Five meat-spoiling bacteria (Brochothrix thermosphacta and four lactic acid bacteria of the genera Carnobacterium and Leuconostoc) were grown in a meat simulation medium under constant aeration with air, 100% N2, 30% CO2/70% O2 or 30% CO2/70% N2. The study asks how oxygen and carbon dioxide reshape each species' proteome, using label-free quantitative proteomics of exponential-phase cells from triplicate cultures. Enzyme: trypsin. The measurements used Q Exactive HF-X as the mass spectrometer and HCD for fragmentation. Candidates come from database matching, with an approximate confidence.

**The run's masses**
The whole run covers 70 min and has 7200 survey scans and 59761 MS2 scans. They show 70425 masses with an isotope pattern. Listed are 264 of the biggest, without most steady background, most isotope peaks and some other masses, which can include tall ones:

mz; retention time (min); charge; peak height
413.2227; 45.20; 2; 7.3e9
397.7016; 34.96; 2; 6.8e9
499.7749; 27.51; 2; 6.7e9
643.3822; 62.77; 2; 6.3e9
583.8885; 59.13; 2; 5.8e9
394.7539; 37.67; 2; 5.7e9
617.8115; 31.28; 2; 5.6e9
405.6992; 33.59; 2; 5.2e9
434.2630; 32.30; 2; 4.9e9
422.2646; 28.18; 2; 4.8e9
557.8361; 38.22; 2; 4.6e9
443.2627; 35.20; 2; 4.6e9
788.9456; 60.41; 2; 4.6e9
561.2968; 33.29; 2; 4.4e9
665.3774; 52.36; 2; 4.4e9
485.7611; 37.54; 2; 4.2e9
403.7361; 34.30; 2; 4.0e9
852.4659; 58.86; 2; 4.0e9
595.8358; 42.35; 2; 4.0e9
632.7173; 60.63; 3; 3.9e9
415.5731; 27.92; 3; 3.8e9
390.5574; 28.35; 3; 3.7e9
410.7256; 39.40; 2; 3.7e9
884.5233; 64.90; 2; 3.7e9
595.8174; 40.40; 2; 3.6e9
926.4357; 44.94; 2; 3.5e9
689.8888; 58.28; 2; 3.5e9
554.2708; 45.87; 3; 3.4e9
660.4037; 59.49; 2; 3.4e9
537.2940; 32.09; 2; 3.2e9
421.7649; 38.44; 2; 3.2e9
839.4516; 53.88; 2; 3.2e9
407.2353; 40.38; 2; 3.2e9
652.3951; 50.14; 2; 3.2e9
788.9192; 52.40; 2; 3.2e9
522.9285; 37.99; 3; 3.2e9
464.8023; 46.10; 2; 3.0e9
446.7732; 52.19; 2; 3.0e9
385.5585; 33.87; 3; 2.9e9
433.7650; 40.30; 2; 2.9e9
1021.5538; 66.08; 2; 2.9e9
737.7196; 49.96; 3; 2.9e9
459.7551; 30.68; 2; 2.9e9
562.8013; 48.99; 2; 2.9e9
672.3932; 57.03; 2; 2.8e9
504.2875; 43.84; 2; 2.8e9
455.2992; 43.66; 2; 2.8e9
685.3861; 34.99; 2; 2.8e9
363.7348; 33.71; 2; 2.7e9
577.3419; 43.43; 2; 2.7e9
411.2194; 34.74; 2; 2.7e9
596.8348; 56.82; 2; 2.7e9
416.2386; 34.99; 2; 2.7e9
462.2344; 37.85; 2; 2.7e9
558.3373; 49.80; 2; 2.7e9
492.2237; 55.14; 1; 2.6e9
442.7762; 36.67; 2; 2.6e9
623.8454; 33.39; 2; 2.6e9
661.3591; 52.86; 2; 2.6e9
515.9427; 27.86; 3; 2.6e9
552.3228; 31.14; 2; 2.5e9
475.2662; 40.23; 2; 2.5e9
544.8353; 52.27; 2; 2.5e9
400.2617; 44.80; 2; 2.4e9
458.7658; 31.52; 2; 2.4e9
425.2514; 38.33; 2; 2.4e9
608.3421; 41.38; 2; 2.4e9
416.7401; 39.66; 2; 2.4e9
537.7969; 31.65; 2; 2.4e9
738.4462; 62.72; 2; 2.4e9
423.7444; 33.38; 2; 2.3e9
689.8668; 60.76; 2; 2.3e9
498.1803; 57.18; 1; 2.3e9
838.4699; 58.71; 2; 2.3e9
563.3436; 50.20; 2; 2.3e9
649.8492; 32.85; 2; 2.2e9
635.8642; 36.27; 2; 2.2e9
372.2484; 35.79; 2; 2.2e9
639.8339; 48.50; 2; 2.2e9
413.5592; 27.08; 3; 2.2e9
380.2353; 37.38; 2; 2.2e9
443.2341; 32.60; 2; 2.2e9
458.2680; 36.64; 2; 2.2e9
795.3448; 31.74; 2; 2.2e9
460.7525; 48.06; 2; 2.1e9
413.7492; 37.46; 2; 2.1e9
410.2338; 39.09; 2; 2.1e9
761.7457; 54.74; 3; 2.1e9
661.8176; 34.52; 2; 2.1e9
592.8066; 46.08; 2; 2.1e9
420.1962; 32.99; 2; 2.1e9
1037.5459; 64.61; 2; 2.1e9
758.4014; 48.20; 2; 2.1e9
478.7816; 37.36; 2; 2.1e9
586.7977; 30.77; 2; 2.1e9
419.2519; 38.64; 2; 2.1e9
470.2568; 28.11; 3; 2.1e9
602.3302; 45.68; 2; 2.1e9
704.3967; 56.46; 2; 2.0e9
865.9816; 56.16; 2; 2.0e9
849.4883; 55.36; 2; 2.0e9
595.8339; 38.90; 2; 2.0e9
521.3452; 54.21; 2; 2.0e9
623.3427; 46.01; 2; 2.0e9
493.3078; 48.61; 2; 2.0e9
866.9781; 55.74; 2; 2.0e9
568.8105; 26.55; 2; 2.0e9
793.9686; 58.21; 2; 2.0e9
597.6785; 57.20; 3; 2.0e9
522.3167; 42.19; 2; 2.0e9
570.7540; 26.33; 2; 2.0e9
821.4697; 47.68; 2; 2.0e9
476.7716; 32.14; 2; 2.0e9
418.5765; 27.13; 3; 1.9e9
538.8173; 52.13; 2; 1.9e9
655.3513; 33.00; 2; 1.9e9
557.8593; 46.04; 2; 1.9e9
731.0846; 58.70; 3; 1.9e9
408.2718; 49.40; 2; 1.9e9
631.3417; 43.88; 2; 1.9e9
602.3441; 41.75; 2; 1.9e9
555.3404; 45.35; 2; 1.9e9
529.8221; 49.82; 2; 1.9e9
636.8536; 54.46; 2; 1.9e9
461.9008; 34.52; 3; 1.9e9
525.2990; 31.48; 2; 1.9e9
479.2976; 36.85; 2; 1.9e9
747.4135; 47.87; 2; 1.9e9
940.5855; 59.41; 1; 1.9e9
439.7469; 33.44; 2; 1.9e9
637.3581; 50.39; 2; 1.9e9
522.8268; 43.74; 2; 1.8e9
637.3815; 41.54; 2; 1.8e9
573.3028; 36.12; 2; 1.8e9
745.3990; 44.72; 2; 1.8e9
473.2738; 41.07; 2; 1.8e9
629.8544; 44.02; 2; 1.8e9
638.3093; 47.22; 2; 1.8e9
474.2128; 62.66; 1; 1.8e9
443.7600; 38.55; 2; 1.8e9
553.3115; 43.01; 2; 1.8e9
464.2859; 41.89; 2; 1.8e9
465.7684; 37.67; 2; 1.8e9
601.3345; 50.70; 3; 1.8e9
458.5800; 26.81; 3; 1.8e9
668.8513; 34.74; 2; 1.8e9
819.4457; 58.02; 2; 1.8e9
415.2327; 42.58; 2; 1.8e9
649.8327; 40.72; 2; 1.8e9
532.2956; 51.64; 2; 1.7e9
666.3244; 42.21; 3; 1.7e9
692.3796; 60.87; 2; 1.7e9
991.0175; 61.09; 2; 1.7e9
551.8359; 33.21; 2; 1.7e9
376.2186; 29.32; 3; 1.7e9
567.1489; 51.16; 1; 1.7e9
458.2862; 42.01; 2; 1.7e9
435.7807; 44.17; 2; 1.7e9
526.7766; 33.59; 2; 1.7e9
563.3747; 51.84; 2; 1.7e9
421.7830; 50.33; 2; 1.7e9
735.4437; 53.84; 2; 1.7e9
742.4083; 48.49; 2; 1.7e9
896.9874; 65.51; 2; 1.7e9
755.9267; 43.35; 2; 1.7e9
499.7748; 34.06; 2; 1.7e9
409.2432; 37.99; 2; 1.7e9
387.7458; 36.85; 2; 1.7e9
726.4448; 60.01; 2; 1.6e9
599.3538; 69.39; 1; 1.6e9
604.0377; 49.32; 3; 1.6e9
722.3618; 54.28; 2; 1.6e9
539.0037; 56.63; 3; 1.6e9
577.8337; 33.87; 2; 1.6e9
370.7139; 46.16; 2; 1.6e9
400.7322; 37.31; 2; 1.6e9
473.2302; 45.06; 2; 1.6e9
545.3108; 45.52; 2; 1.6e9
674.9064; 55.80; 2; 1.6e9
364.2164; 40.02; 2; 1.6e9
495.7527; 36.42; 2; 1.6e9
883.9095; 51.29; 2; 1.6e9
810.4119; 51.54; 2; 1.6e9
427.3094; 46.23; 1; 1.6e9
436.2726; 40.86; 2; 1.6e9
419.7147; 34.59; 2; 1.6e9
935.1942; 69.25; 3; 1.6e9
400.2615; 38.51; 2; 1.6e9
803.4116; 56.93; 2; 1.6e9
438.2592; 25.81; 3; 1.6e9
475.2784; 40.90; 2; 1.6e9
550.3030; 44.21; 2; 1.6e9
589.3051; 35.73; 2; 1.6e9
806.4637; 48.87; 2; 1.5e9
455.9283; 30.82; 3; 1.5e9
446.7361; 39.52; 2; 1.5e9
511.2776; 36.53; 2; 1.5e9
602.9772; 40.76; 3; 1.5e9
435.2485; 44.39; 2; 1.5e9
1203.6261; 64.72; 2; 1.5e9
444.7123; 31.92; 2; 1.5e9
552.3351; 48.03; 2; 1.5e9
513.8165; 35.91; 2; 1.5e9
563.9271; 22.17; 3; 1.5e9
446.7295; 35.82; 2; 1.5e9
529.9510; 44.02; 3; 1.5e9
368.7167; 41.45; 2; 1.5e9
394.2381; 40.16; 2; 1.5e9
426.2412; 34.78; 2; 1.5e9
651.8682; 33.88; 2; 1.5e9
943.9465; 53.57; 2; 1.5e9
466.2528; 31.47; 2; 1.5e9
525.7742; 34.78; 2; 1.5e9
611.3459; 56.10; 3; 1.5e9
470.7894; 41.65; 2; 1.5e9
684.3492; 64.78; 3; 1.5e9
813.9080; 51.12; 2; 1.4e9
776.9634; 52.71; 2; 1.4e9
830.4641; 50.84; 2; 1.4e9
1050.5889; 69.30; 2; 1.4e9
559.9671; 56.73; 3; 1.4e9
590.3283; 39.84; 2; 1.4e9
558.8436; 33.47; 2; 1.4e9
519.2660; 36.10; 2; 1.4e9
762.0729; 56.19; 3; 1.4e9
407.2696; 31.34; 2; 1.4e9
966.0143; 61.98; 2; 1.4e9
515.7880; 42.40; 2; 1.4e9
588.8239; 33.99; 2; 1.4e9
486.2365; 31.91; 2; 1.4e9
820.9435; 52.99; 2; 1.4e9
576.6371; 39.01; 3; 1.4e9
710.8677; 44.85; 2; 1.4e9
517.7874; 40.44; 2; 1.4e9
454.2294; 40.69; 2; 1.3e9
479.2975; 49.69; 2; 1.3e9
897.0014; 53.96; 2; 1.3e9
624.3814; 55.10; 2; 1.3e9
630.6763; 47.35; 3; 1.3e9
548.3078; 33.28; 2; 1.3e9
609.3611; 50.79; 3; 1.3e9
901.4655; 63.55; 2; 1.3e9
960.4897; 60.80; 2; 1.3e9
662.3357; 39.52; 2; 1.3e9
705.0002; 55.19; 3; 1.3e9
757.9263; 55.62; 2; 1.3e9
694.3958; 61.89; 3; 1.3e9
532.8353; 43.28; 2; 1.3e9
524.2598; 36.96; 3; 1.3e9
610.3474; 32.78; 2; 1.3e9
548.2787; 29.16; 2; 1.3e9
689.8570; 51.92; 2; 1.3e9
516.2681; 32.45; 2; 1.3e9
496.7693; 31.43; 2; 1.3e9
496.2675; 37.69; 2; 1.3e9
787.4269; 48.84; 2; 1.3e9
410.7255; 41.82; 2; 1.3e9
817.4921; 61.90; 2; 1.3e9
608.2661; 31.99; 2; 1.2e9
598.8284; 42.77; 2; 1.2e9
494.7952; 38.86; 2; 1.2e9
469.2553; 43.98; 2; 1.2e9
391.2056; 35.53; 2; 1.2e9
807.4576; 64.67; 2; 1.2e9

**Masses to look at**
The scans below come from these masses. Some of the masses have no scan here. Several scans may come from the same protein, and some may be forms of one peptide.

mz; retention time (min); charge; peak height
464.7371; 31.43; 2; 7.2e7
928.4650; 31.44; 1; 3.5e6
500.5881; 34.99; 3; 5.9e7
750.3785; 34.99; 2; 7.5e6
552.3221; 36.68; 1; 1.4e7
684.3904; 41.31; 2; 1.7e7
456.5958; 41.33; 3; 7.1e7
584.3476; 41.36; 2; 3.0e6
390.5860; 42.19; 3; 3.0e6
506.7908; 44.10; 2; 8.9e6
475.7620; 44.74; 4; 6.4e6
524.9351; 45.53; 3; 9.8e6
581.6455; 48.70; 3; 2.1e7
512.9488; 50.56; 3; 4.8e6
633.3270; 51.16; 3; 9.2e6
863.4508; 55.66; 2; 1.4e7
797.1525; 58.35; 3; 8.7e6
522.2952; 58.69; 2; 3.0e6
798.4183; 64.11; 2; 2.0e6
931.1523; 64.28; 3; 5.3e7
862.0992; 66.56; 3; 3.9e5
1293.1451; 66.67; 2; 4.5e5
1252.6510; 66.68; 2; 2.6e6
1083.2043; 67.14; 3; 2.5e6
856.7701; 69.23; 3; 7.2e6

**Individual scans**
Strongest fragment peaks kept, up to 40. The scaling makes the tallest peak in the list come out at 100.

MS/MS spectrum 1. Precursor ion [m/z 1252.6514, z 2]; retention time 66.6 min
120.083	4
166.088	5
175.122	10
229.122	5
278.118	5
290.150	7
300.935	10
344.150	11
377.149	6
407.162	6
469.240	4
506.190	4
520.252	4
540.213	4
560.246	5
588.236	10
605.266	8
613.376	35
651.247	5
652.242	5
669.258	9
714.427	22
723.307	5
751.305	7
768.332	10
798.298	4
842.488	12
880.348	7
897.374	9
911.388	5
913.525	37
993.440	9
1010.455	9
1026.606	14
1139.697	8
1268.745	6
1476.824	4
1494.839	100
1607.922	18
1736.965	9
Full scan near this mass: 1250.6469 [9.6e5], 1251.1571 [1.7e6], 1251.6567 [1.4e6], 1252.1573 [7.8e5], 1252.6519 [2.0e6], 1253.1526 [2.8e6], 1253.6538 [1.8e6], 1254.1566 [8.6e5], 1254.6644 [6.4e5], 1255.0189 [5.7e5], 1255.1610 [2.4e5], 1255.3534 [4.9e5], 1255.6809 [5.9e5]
Explained peaks: 175.122 [y1 +R], 290.150 [y2 +D], 613.376 [y5 +PLL], 714.427 [y6 +T], 842.488 [y7 +Q], 913.525 [y8 +A], 1026.606 [y9 +I], 1139.697 [y10 +L], 1268.745 [y11 +E], 1494.839 [y13 +PE], 1607.922 [y14 +L], 1736.965 [y15 +E], 229.122 [b2 +VE], 344.150 [b3 +D], 605.266 [b5 +FN], 768.332 [b6 +Y], 897.374 [b7 +E], 1010.455 [b8 +L], 1476.824 [y13-18], 588.236 [b5-17], 751.305 [b6-17], 880.348 [b7-17], 993.440 [b8-17], 278.118 [internal-NY], 377.149 [internal-DFN], 407.162 [internal-NYE], 520.252 [internal-NYEL], 120.083 [Imm-F]
Possible sequences:
1. VEDFNYELPEELIAQTPLLDR (prob. 0.99)

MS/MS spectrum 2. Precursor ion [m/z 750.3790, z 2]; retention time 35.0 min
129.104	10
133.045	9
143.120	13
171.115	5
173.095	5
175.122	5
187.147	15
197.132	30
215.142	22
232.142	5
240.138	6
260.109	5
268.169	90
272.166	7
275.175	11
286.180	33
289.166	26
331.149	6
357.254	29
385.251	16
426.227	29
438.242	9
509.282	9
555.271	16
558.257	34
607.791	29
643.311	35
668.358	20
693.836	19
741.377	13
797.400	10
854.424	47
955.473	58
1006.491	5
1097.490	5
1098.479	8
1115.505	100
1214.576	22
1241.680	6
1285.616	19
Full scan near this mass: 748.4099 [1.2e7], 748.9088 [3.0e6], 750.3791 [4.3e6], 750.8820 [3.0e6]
Explained peaks: 175.122 [y1 +R], 232.142 [y2 +G], 289.166 [y3 +G], 426.227 [y4 +H], 555.271 [y5 +E], 668.358 [y6 +L], 797.400 [y7 +E], 854.424 [y8 +G], 955.473 [y9 +T], 1115.505 [y10 +C[Carbamidomethyl]], 558.257 [y10^2], 1214.576 [y11 +V], 607.791 [y11^2], 1285.616 [y12 +A], 643.311 [y12^2], 693.836 [y13^2 +T], 215.142 [b2 +LT], 286.180 [b3 +A], 385.251 [b4 +V], 1097.490 [y10-18], 1098.479 [y10-17], 197.132 [b2-18], 268.169 [b3-18], 187.147 [a2], 357.254 [a4], 741.377 [precursor-18^2], 143.120 [internal-AV-28], 171.115 [internal-AV], 173.095 [internal-TA], 260.109 [internal-VC[Carbamidomethyl]], 272.166 [internal-TAV], 331.149 [internal-AVC[Carbamidomethyl]], 133.045 [Imm-C(cam)]
Possible sequences:
1. LTAVC[Carbamidomethyl]TGELEHGGR (prob. 0.99)

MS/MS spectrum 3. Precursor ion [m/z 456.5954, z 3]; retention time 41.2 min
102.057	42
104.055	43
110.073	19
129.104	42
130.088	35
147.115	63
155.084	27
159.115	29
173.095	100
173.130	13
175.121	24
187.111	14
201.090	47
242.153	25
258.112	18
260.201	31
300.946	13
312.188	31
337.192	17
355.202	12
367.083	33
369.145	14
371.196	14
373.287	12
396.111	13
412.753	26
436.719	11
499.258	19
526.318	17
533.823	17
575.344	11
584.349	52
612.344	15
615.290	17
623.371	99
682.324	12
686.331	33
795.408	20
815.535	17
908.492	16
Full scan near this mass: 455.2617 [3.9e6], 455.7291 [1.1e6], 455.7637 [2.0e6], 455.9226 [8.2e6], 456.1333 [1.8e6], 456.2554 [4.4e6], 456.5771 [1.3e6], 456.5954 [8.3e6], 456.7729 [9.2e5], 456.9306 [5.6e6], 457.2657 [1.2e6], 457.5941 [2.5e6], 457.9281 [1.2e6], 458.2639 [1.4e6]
Explained peaks: 147.115 [y1 +K], 260.201 [y2 +L], 373.287 [y3 +L], 815.535 [y7], 533.823 [y10^2 +GGH], 584.349 [y11^2 +T], 201.090 [b2 +AE], 129.104 [y1-18], 130.088 [y1-17], 575.344 [y11-18^2], 173.095 [a2], 102.057 [Imm-E], 110.073 [Imm-H]
Possible sequences:
1. AETGGHTEVLLLK (prob. 0.99)

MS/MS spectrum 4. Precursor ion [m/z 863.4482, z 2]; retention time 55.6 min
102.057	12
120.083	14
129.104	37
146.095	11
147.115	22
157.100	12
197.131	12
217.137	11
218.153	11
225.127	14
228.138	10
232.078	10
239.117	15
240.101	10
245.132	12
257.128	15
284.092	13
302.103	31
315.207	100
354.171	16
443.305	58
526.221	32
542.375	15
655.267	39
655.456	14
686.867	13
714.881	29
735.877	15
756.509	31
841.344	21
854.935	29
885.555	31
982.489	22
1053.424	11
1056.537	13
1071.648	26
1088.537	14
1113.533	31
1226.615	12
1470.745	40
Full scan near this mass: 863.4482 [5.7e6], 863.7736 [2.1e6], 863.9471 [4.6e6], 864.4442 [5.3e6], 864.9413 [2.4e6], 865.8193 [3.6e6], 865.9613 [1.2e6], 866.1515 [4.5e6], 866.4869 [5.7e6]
Explained peaks: 147.115 [y1 +K], 218.153 [y2 +A], 315.207 [y3 +P], 443.305 [y4 +K], 542.375 [y5 +V], 655.456 [y6 +L], 756.509 [y7 +T], 885.555 [y8 +E], 686.867 [y12^2], 225.127 [b2 +[Gln->pyro-Glu]-QL], 354.171 [b3 +E], 526.221 [b5 +GD], 655.267 [b6 +E], 841.344 [b7 +W], 129.104 [y1-18], 1053.424 [b9-18], 197.131 [a2], 854.935 [precursor-17^2], 284.092 [internal-EGD-18], 302.103 [internal-EGD], 102.057 [Imm-E]
Possible sequences:
1. [Gln->pyro-Glu]-QLEGDEWETLVKPAK (prob. 0.99)
Likely co-fragmented peptide: QQPFIMGC[Carbamidomethyl]YGLGISR [z=2] - 257.128 [b2], 982.489 [y9], 1113.533 [y10], 1226.615 [y11], 1470.745 [y13]

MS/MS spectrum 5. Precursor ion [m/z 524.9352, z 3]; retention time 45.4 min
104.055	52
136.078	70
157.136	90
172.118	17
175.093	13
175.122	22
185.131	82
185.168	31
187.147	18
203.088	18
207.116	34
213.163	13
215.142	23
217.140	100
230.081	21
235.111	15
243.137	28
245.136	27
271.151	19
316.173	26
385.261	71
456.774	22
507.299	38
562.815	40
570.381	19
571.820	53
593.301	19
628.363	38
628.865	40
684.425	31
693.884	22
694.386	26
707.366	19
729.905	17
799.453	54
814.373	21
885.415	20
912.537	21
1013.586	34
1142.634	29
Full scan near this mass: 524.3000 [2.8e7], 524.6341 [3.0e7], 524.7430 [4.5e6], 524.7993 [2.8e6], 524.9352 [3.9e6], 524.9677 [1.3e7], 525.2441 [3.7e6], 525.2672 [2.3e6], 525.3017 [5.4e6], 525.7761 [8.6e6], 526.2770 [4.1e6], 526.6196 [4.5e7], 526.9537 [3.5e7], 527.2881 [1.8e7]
Explained peaks: 230.081 [b2 +DN], 136.078 [Imm-Y]
Possible sequences:
1. DNVINAYEHAVAEK (prob. 0.60)

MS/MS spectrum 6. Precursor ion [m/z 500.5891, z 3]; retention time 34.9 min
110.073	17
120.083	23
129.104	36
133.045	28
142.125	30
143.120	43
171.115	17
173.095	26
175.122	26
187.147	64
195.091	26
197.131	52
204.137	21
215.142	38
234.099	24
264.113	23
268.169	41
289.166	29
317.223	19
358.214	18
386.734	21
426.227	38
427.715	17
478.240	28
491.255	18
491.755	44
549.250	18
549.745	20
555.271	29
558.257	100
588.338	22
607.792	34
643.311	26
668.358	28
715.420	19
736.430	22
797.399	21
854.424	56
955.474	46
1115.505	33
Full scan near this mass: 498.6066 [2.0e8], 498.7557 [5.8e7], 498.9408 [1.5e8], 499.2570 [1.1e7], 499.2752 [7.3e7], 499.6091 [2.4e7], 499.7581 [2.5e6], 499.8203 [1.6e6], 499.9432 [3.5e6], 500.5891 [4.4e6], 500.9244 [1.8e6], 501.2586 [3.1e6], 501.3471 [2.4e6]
The same neutral mass as scan 2, at another charge and at about the same time. Recurring here: that scan's y6, y7, y8, y9, y10, y10^2, y11^2 and y12^2.
Explained peaks: 175.122 [y1 +R], 289.166 [y3 +GG], 426.227 [y4 +H], 555.271 [y5 +E], 668.358 [y6 +L], 797.399 [y7 +E], 854.424 [y8 +G], 427.715 [y8^2], 955.474 [y9 +T], 478.240 [y9^2], 1115.505 [y10 +C[Carbamidomethyl]], 558.257 [y10^2], 607.792 [y11^2 +V], 643.311 [y12^2 +A], 215.142 [b2 +LT], 549.250 [y10-18^2], 549.745 [y10-17^2], 197.131 [b2-18], 268.169 [b3-18], 187.147 [a2], 143.120 [internal-AV-28], 171.115 [internal-AV], 173.095 [internal-TA], 195.091 [internal-HG], 110.073 [Imm-H], 133.045 [Imm-C(cam)]
Possible sequences:
1. LTAVC[Carbamidomethyl]TGELEHGGR (prob. 0.99)

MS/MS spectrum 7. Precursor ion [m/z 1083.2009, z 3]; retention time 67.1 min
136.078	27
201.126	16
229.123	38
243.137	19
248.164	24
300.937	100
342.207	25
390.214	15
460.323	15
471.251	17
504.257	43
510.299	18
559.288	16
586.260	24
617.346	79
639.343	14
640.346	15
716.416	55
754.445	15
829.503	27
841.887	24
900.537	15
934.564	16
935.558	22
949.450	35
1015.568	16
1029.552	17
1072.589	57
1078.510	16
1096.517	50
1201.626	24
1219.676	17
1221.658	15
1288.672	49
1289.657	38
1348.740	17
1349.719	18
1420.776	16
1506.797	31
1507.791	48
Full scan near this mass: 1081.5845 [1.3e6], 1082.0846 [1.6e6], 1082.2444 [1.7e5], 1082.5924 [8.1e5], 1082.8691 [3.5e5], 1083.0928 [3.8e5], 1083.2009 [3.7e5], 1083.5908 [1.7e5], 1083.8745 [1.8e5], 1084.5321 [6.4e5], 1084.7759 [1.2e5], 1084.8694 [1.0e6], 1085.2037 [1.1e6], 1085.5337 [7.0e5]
Explained peaks: 390.214 [y3 +NTR], 504.257 [y4 +N], 617.346 [y5 +L], 716.416 [y6 +V], 829.503 [y7 +L], 900.537 [y8 +A], 1015.568 [y9 +D], 1072.589 [y10 +G], 1201.626 [y11 +E], 1288.672 [y12 +S], 949.450 [b9], 1096.517 [b10 +F], 1078.510 [b10-18], 201.126 [internal-LS], 243.137 [internal-LE], 586.260 [internal-PDMLE], 136.078 [Imm-Y]
Possible sequences:
1. ETGAYRDGVFPDMLEYLSEGDALVLNNTR at M+2 (prob. 0.90)

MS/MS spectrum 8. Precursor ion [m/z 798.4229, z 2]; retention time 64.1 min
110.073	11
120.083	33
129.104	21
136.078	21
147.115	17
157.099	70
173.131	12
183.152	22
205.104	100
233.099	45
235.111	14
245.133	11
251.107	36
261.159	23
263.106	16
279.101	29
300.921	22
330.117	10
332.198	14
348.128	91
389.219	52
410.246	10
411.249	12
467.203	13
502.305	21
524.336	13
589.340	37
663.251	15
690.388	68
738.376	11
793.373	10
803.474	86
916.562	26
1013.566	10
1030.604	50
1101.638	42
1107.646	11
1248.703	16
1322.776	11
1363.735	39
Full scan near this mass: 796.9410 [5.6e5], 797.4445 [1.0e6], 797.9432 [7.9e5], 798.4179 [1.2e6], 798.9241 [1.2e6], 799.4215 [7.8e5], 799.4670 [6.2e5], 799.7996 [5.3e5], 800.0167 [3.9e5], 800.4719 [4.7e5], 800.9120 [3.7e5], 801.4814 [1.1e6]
Explained peaks: 147.115 [y1 +K], 261.159 [y2 +N], 332.198 [y3 +A], 389.219 [y4 +G], 502.305 [y5 +L], 589.340 [y6 +S], 690.388 [y7 +T], 803.474 [y8 +L], 916.562 [y9 +L], 1030.604 [y10 +N], 1101.638 [y11 +A], 1248.703 [y12 +F], 1363.735 [y13 +D], 233.099 [b2 +TM], 348.128 [b3 +D], 793.373 [b7], 129.104 [y1-18], 330.117 [b3-18], 663.251 [b6-17], 205.104 [a2], 235.111 [internal-DF-28], 263.106 [internal-DF], 120.083 [Imm-F]
Possible sequences:
1. TMDFANLLTSLGANK (prob. 0.99)

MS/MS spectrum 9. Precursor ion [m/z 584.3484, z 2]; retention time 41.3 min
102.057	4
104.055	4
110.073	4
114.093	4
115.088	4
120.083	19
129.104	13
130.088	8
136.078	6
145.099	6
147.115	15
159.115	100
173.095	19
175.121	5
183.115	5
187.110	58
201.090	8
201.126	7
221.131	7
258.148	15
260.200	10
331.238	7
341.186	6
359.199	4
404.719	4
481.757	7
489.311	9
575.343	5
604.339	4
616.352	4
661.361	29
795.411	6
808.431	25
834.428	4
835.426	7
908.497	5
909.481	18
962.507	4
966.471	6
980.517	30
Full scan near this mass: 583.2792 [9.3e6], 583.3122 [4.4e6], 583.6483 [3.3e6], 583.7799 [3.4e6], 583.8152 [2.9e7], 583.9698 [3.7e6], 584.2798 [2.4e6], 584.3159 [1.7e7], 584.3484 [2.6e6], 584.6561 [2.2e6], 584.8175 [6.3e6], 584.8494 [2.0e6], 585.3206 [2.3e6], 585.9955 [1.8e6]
Explained peaks: 147.115 [y1 +K], 260.200 [y2 +L], 795.411 [b8], 908.497 [b9 +L], 130.088 [y1-17], 575.343 [precursor-18^2], 110.073 [Imm-H]
Possible sequences:
1. TGGHTEVLLLK (prob. 0.50)

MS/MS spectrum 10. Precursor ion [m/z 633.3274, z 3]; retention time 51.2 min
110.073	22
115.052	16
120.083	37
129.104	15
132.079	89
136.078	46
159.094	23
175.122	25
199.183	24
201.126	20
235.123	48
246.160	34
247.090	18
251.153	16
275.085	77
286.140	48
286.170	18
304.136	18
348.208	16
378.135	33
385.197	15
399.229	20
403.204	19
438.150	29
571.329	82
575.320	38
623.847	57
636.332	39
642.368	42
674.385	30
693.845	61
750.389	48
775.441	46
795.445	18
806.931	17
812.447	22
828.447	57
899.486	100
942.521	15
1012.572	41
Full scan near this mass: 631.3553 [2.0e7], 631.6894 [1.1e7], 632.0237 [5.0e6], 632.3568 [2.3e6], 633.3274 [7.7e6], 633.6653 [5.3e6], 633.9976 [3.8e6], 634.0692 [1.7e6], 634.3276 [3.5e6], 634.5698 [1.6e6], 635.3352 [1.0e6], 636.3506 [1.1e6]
Explained peaks: 175.122 [y1 +R], 246.160 [y2 +A], 571.329 [y5 +PVE], 286.170 [y5^2], 642.368 [y6 +A], 828.447 [y7 +W], 899.486 [y8 +A], 1012.572 [y9 +I], 575.320 [y10^2 +H], 623.847 [y11^2 +P], 812.447 [y14^2 +YLT], 275.085 [b2 +NC[Carbamidomethyl]], 438.150 [b3 +Y], 247.090 [a2], 235.123 [internal-PH], 251.153 [internal-HI], 348.208 [internal-PHI], 110.073 [Imm-H], 136.078 [Imm-Y], 159.094 [Imm-W]
Possible sequences:
1. NC[Carbamidomethyl]YLTPHIAWAPVEAR (prob. 0.99)

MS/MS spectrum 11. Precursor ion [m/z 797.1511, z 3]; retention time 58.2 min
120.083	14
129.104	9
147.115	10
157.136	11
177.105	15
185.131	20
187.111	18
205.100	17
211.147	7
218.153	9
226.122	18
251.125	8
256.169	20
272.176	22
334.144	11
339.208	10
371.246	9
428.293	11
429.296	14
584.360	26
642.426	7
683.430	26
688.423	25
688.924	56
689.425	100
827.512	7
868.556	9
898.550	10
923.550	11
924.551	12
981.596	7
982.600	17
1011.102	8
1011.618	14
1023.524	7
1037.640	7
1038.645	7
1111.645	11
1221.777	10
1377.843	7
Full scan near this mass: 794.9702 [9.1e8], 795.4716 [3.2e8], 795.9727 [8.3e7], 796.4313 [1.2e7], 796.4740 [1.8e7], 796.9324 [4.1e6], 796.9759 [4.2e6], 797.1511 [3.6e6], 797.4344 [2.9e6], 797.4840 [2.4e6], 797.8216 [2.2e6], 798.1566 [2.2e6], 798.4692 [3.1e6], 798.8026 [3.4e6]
Explained peaks: 147.115 [y1 +K], 218.153 [y2 +A], 642.426 [y6], 827.512 [y8 +AN], 898.550 [y9 +A], 1221.777 [y12 +PIL], 1011.102 [y20^2], 185.131 [b2 +IA], 256.169 [b3 +A], 129.104 [y1-18], 157.136 [a2]
Possible sequences:
1. IAALGADVVTKEPILAANPLLTAK (prob. 0.90)
Likely co-fragmented peptide: GFEFENAIVGGVVPR [z=2] - 205.100 [b2], 272.176 [y2], 334.144 [b3], 371.246 [y3], 584.360 [y6], 683.430 [y7], 981.596 [y10]

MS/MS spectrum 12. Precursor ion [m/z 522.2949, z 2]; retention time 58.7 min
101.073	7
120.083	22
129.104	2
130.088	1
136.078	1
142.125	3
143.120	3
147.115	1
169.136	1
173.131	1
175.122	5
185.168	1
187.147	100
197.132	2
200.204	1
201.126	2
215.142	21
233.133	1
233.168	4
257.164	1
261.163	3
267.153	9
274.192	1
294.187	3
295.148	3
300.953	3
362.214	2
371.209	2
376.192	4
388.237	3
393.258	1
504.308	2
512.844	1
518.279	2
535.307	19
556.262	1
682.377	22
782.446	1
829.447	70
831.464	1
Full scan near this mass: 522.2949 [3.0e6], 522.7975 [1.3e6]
Explained peaks: 175.122 [y1 +R], 274.192 [y2 +V], 388.237 [y3 +N], 535.307 [y4 +F], 682.377 [y5 +F], 829.447 [y6 +F], 215.142 [b2 +TI], 362.214 [b3 +F], 257.164 [y2-17], 371.209 [y3-17], 518.279 [y4-17], 197.132 [b2-18], 187.147 [a2], 233.168 [internal-IF-28], 261.163 [internal-IF], 267.153 [internal-FF-28], 295.148 [internal-FF], 556.262 [internal-FFFN], 120.083 [Imm-F]
Possible sequences:
1. TIFFFNVR (prob. 0.99)

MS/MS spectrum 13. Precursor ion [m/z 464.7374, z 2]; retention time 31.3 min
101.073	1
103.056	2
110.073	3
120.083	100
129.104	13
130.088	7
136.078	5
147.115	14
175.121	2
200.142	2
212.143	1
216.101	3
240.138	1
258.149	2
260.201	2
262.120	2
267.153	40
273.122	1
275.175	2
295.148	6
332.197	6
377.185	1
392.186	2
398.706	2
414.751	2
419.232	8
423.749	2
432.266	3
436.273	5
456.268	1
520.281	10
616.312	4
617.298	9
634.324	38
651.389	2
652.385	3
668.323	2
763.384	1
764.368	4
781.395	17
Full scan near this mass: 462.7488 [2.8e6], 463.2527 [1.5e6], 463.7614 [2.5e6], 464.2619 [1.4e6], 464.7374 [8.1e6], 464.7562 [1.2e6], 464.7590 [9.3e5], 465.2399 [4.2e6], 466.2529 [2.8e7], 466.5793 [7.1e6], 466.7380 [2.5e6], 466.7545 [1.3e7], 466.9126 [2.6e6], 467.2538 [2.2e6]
Explained peaks: 147.115 [y1 +K], 275.175 [y2 +Q], 332.197 [y3 +G], 419.232 [y4 +S], 520.281 [y5 +T], 634.324 [y6 +N], 781.395 [y7 +F], 295.148 [b2 +FF], 129.104 [y1-18], 130.088 [y1-17], 258.149 [y2-17], 616.312 [y6-18], 617.298 [y6-17], 763.384 [y7-18], 764.368 [y7-17], 267.153 [a2], 216.101 [internal-NT], 262.120 [internal-FN], 273.122 [internal-SGQ], 101.073 [Imm-Q], 120.083 [Imm-F]
Possible sequences:
1. FFNTSGQK (prob. 0.99)

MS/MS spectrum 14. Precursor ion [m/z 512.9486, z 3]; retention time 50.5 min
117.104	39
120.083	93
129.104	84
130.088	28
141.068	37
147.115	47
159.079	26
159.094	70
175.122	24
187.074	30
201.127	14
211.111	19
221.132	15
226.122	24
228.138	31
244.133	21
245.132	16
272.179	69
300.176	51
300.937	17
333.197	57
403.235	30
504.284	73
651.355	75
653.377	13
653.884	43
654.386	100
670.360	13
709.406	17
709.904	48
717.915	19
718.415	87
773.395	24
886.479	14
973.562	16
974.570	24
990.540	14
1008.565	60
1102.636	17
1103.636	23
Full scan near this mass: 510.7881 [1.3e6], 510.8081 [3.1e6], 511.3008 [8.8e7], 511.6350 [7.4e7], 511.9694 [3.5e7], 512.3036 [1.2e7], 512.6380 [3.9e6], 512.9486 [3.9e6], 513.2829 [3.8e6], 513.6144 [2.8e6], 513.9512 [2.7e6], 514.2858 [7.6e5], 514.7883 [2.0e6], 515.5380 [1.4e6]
Explained peaks: 175.122 [y1 +R], 403.235 [y3 +VE], 504.284 [y4 +T], 651.355 [y5 +F], 1008.565 [y8 +PFI], 187.074 [b2 +AD], 773.395 [b7], 886.479 [b8 +I], 244.133 [y4-17^2], 159.079 [a2], 120.083 [Imm-F]
Possible sequences:
1. ADVDKPFIFTVER (prob. 0.99)

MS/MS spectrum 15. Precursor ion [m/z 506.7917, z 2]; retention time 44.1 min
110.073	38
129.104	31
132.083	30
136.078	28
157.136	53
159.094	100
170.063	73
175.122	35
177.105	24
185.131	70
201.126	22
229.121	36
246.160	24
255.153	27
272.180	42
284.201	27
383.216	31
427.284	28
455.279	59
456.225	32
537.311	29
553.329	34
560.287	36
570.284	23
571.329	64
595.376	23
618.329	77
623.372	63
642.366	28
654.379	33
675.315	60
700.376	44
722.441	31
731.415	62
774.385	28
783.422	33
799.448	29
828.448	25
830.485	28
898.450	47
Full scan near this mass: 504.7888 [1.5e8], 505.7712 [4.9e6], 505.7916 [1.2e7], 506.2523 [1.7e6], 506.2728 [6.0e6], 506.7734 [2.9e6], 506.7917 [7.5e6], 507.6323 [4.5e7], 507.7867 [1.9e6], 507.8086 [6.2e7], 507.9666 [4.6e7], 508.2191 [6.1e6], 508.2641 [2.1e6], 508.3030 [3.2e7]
Against scan 10, this peptide measures about 885.39 Da lighter. Recurring here: scan 10's y1, y2, y5, y6 and y7.
Explained peaks: 175.122 [y1 +R], 246.160 [y2 +A], 571.329 [y5 +PVE], 642.366 [y6 +A], 828.448 [y7 +W], 185.131 [b2 +IA], 157.136 [a2], 159.094 [Imm-W]
Possible sequences:
1. IAWAPVEAR (prob. 0.99)

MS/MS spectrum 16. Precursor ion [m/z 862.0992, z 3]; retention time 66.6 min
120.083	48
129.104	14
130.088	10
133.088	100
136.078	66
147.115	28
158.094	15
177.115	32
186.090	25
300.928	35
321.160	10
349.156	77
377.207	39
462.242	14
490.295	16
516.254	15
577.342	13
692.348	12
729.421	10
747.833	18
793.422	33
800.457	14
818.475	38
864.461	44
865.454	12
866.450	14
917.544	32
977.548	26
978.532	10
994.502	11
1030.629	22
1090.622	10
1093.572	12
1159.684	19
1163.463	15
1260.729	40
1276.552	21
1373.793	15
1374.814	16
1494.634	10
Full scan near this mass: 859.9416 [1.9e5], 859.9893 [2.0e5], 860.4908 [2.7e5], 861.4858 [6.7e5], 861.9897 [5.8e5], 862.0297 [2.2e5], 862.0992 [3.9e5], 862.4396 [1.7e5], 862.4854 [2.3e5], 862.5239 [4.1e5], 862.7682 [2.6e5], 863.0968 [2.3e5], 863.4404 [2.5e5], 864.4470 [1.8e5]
Explained peaks: 147.115 [y1 +K], 577.342 [y5], 793.422 [y7 +TD], 864.461 [y8 +A], 977.548 [y9 +L], 1090.622 [y10 +L], 1163.463 [b10], 1276.552 [b11 +I], 747.833 [b13^2 +FA], 129.104 [y1-18], 130.088 [y1-17], 729.421 [y7-64], 800.457 [y8-64], 120.083 [Imm-F]
Possible sequences:
1. DKVDQMTDDDIFALLATDGM[Oxidation]LIK (prob. 0.90)

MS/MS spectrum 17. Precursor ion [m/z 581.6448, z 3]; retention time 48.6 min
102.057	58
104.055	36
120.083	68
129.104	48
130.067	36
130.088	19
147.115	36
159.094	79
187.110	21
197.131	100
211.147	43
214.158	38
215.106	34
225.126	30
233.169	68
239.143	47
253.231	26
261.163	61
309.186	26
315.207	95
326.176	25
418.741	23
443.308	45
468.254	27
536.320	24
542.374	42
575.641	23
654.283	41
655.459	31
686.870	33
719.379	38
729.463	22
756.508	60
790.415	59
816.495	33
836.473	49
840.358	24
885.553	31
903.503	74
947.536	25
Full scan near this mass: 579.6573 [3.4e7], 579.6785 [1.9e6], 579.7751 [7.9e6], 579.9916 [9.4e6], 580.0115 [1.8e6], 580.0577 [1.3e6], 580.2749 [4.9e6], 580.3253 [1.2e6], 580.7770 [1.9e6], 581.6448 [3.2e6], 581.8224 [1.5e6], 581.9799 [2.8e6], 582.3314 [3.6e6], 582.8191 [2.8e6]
Against scan 4, the neutral mass is about 17.03 Da heavier. The peaks in common include scan 4's y1, y3, y4, y5, y6, y7, y8 and y12^2.
Explained peaks: 147.115 [y1 +K], 315.207 [y3 +PA], 443.308 [y4 +K], 542.374 [y5 +V], 655.459 [y6 +L], 756.508 [y7 +T], 885.553 [y8 +E], 536.320 [y9^2 +W], 686.870 [y12^2 +GDE], 129.104 [y1-18], 130.088 [y1-17], 225.126 [b2-17], 654.283 [b6-18], 840.358 [b7-18], 214.158 [a2], 575.641 [precursor-18^3], 102.057 [Imm-E], 159.094 [Imm-W]
Possible sequences:
1. QLEGDEWETLVKPAK (prob. 0.99)

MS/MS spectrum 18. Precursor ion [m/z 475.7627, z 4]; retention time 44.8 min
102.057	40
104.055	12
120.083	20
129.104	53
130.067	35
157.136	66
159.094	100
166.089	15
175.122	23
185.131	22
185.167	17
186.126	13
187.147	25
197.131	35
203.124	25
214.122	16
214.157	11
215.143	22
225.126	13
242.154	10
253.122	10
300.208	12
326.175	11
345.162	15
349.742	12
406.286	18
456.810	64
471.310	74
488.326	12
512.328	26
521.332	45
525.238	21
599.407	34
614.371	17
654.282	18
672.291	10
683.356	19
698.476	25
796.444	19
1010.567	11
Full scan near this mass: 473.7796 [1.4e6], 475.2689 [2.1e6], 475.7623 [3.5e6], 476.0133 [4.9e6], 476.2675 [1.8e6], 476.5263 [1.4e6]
Explained peaks: 175.122 [y1 +R], 471.310 [y4 +PAK], 599.407 [y5 +K], 300.208 [y5^2], 698.476 [y6 +V], 349.742 [y6^2], 406.286 [y7^2 +L], 456.810 [y8^2 +T], 521.332 [y9^2 +E], 614.371 [y10^2 +W], 242.154 [b2 +QL], 672.291 [b6], 512.328 [y9-18^2], 225.126 [b2-17], 525.238 [b5-18], 654.282 [b6-18], 214.157 [a2], 187.147 [internal-TL-28], 197.131 [internal-TL-18], 215.143 [internal-TL], 102.057 [Imm-E], 159.094 [Imm-W]
Possible sequences:
1. QLEGDEWETLVKPAKR at M+1 (prob. 0.99)

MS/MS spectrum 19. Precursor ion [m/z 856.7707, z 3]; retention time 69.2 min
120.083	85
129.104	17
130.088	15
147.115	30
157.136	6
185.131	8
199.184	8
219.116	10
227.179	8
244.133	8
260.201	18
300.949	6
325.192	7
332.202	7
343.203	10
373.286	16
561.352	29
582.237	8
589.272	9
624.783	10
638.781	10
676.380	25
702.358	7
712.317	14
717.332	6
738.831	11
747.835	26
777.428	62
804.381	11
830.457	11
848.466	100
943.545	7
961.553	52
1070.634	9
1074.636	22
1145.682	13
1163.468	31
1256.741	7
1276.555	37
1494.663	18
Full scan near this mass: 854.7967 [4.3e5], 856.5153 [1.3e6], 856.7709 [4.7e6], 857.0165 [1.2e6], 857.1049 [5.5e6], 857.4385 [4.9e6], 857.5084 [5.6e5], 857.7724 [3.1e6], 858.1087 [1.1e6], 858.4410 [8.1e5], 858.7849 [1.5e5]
Compared with scan 16, this peptide measures about 15.99 Da lighter. The peaks in common include scan 16's b10, b11, b13^2 and y1. Moved by the same mass: that scan's y5 to 561.352, y7 to 777.428, y8 to 848.466, y9 to 961.553, y10 to 1074.636.
Explained peaks: 147.115 [y1 +K], 260.201 [y2 +I], 373.286 [y3 +L], 561.352 [y5 +GM], 676.380 [y6 +D], 777.428 [y7 +T], 848.466 [y8 +A], 961.553 [y9 +L], 1074.636 [y10 +L], 1145.682 [y11 +A], 244.133 [b2 +DK], 343.203 [b3 +V], 717.332 [b6 +DQM], 1163.468 [b10], 582.237 [b10^2], 1276.555 [b11 +I], 638.781 [b11^2], 712.317 [b12^2 +F], 1494.663 [b13 +A], 747.835 [b13^2], 804.381 [b14^2 +L], 129.104 [y1-18], 130.088 [y1-17], 830.457 [y8-18], 943.545 [y9-18], 325.192 [b3-18], 738.831 [b13-18^2], 157.136 [internal-AL-28], 185.131 [internal-AL], 199.184 [internal-LL-28], 219.116 [internal-FA], 227.179 [internal-LL], 332.202 [internal-IFA], 120.083 [Imm-F]
Possible sequences:
1. DKVDQMTDDDIFALLATDGMLIK (prob. 0.99)

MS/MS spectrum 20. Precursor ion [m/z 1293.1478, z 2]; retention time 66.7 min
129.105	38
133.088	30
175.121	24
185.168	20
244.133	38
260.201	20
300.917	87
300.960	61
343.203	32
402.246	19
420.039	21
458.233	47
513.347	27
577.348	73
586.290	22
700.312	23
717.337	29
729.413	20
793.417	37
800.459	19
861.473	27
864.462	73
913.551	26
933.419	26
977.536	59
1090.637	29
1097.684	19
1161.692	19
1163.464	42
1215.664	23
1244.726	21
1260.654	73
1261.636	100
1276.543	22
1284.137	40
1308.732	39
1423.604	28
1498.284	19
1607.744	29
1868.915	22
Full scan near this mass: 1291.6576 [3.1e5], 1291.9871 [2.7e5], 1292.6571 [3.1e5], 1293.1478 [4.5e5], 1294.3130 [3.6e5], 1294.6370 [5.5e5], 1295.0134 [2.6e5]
Explained peaks: 260.201 [y2 +IK], 577.348 [y5 +GM[Oxidation]L], 793.417 [y7 +TD], 864.462 [y8 +A], 977.536 [y9 +L], 1090.637 [y10 +L], 1161.692 [y11 +A], 1308.732 [y12 +F], 244.133 [b2 +DK], 343.203 [b3 +V], 458.233 [b4 +D], 586.290 [b5 +Q], 717.337 [b6 +M], 933.419 [b8 +TD], 1163.464 [b10 +DD], 1276.543 [b11 +I], 1423.604 [b12 +F], 1607.744 [b14 +AL], 129.105 [y1-18], 513.347 [y5-64], 800.459 [y8-64], 913.551 [y9-64], 700.312 [b6-17], 1260.654 [precursor-64^2], 1284.137 [precursor-17^2]
Possible sequences:
1. DKVDQMTDDDIFALLATDGM[Oxidation]LIK at M+1 (prob. 0.99)

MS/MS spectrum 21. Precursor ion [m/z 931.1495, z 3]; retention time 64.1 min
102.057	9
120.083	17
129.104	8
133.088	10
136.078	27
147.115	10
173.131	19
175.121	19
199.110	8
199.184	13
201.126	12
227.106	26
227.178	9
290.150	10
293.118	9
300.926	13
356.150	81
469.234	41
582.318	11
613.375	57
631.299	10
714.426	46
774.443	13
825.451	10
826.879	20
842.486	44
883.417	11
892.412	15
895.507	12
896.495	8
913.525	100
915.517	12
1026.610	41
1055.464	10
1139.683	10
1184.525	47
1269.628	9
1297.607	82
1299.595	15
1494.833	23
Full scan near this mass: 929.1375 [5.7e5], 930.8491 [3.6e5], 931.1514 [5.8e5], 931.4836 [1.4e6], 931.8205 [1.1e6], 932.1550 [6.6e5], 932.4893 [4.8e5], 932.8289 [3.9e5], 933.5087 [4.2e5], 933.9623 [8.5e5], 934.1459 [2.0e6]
Against scan 1, the neutral mass is about 287.14 Da heavier. Shared peaks include scan 1's y1, y2, y5, y6, y7, y8, y9 and y13. Shifted by that mass: scan 1's b3 to 631.299 (b5 here), b5 to 892.412 (b7 here), b7 to 1184.525 (b9 here), b8 to 1297.607 (b10 here).
Explained peaks: 175.121 [y1 +R], 290.150 [y2 +D], 613.375 [y5 +PLL], 714.426 [y6 +T], 842.486 [y7 +Q], 913.525 [y8 +A], 1026.610 [y9 +I], 1494.833 [y13], 631.299 [b5], 892.412 [b7 +FN], 1184.525 [b9 +YE], 1297.607 [b10 +L], 826.879 [b13^2 +PEE], 883.417 [b14^2 +L], 825.451 [y7-17], 895.507 [y8-18], 896.495 [y8-17], 199.110 [internal-TP], 199.184 [internal-LI-28], 227.106 [internal-PE], 227.178 [internal-LI], 293.118 [internal-YE], 356.150 [internal-PEE], 469.234 [internal-ELPE], 582.318 [internal-PEELI], 102.057 [Imm-E], 120.083 [Imm-F], 136.078 [Imm-Y]
Possible sequences:
1. MRVEDFNYELPEELIAQTPLLDR (prob. 0.99)

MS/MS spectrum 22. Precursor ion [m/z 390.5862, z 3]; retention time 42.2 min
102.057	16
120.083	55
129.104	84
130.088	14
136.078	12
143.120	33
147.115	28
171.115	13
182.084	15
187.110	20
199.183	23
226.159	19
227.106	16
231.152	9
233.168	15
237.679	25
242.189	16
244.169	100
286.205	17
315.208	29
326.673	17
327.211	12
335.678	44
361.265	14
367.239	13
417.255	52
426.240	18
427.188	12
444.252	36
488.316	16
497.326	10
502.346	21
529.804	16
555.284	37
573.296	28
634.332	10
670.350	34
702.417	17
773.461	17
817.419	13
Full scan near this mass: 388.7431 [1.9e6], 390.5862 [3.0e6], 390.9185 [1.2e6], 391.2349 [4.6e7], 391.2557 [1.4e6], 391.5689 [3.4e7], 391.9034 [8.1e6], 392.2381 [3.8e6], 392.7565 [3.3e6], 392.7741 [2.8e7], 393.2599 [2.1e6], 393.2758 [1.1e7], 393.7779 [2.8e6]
Explained peaks: 147.115 [y1 +K], 488.316 [y4 +NVK], 702.417 [y6 +VD], 773.461 [y7 +A], 130.088 [y1-17], 199.183 [a2]
Possible sequences:
1. LLGIAVDNVKK (prob. 0.90)

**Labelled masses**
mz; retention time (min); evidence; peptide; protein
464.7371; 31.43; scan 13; FFNTSGQK; yusI
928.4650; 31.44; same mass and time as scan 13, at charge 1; FFNTSGQK; yusI
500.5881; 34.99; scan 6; LTAVC[Carbamidomethyl]TGELEHGGR; queA
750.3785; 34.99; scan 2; LTAVC[Carbamidomethyl]TGELEHGGR; queA
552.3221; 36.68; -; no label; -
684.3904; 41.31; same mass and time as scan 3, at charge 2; AETGGHTEVLLLK; queA
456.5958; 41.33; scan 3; AETGGHTEVLLLK; queA
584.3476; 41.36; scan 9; TGGHTEVLLLK (uncertain); queA, if the peptide is right
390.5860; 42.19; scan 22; LLGIAVDNVKK; Hydroxyacid dehydrogenase (A0A1D2LVK5)
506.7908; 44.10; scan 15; IAWAPVEAR; Hydroxyacid dehydrogenase (A0A1D2LVK5)
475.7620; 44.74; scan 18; QLEGDEWETLVKPAKR at M+1; queA
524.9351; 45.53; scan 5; DNVINAYEHAVAEK (uncertain); queA, if the peptide is right
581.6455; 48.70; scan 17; QLEGDEWETLVKPAK; queA
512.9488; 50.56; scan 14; ADVDKPFIFTVER; Lipoprotein (A0A1D2LD85)
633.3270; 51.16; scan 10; NC[Carbamidomethyl]YLTPHIAWAPVEAR; Hydroxyacid dehydrogenase (A0A1D2LVK5)
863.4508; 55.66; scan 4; [Gln->pyro-Glu]-QLEGDEWETLVKPAK; queA
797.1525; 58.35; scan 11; IAALGADVVTKEPILAANPLLTAK; Hydroxyacid dehydrogenase (A0A1D2LVK5)
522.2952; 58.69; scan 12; TIFFFNVR; Lipoprotein (A0A1D2LD85)
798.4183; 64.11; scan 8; TMDFANLLTSLGANK; tcyJ
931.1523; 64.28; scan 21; MRVEDFNYELPEELIAQTPLLDR; queA
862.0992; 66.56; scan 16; DKVDQMTDDDIFALLATDGM[Oxidation]LIK; yusI
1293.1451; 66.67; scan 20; DKVDQMTDDDIFALLATDGM[Oxidation]LIK at M+1; yusI
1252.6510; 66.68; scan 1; VEDFNYELPEELIAQTPLLDR; queA
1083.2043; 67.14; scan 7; ETGAYRDGVFPDMLEYLSEGDALVLNNTR at M+2; queA
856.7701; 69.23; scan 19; DKVDQMTDDDIFALLATDGMLIK; yusI

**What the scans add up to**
- Scans 1, 2, 3, 4, 6, 7, 17, 18 and 21: 7 peptides of S-adenosylmethionine:tRNA ribosyltransferase-isomerase (queA, A0A1D2KIQ1). These scans cover residues 1-23, 34-62, 73-101 and 115-128 of its 343 residues. Scans 5 and 9 may belong here too.
- Scans 10, 11, 15 and 22: 4 peptides of Hydroxyacid dehydrogenase (CNY62_12065, A0A1D2LVK5). These scans cover residues 257-296 and 299-309 of its 321 residues.
- Scans 12 and 14: 2 peptides of Lipoprotein (CNY62_11720, A0A1D2LD85). These scans cover residues 50-62 and 180-187 of its 191 residues.
- Scans 13, 16, 19 and 20: 2 peptides of Putative oxidoreductase with thioredoxin domain (yusI, A0A1D2KKU5). These scans cover residues 56-63 and 71-93 of its 117 residues.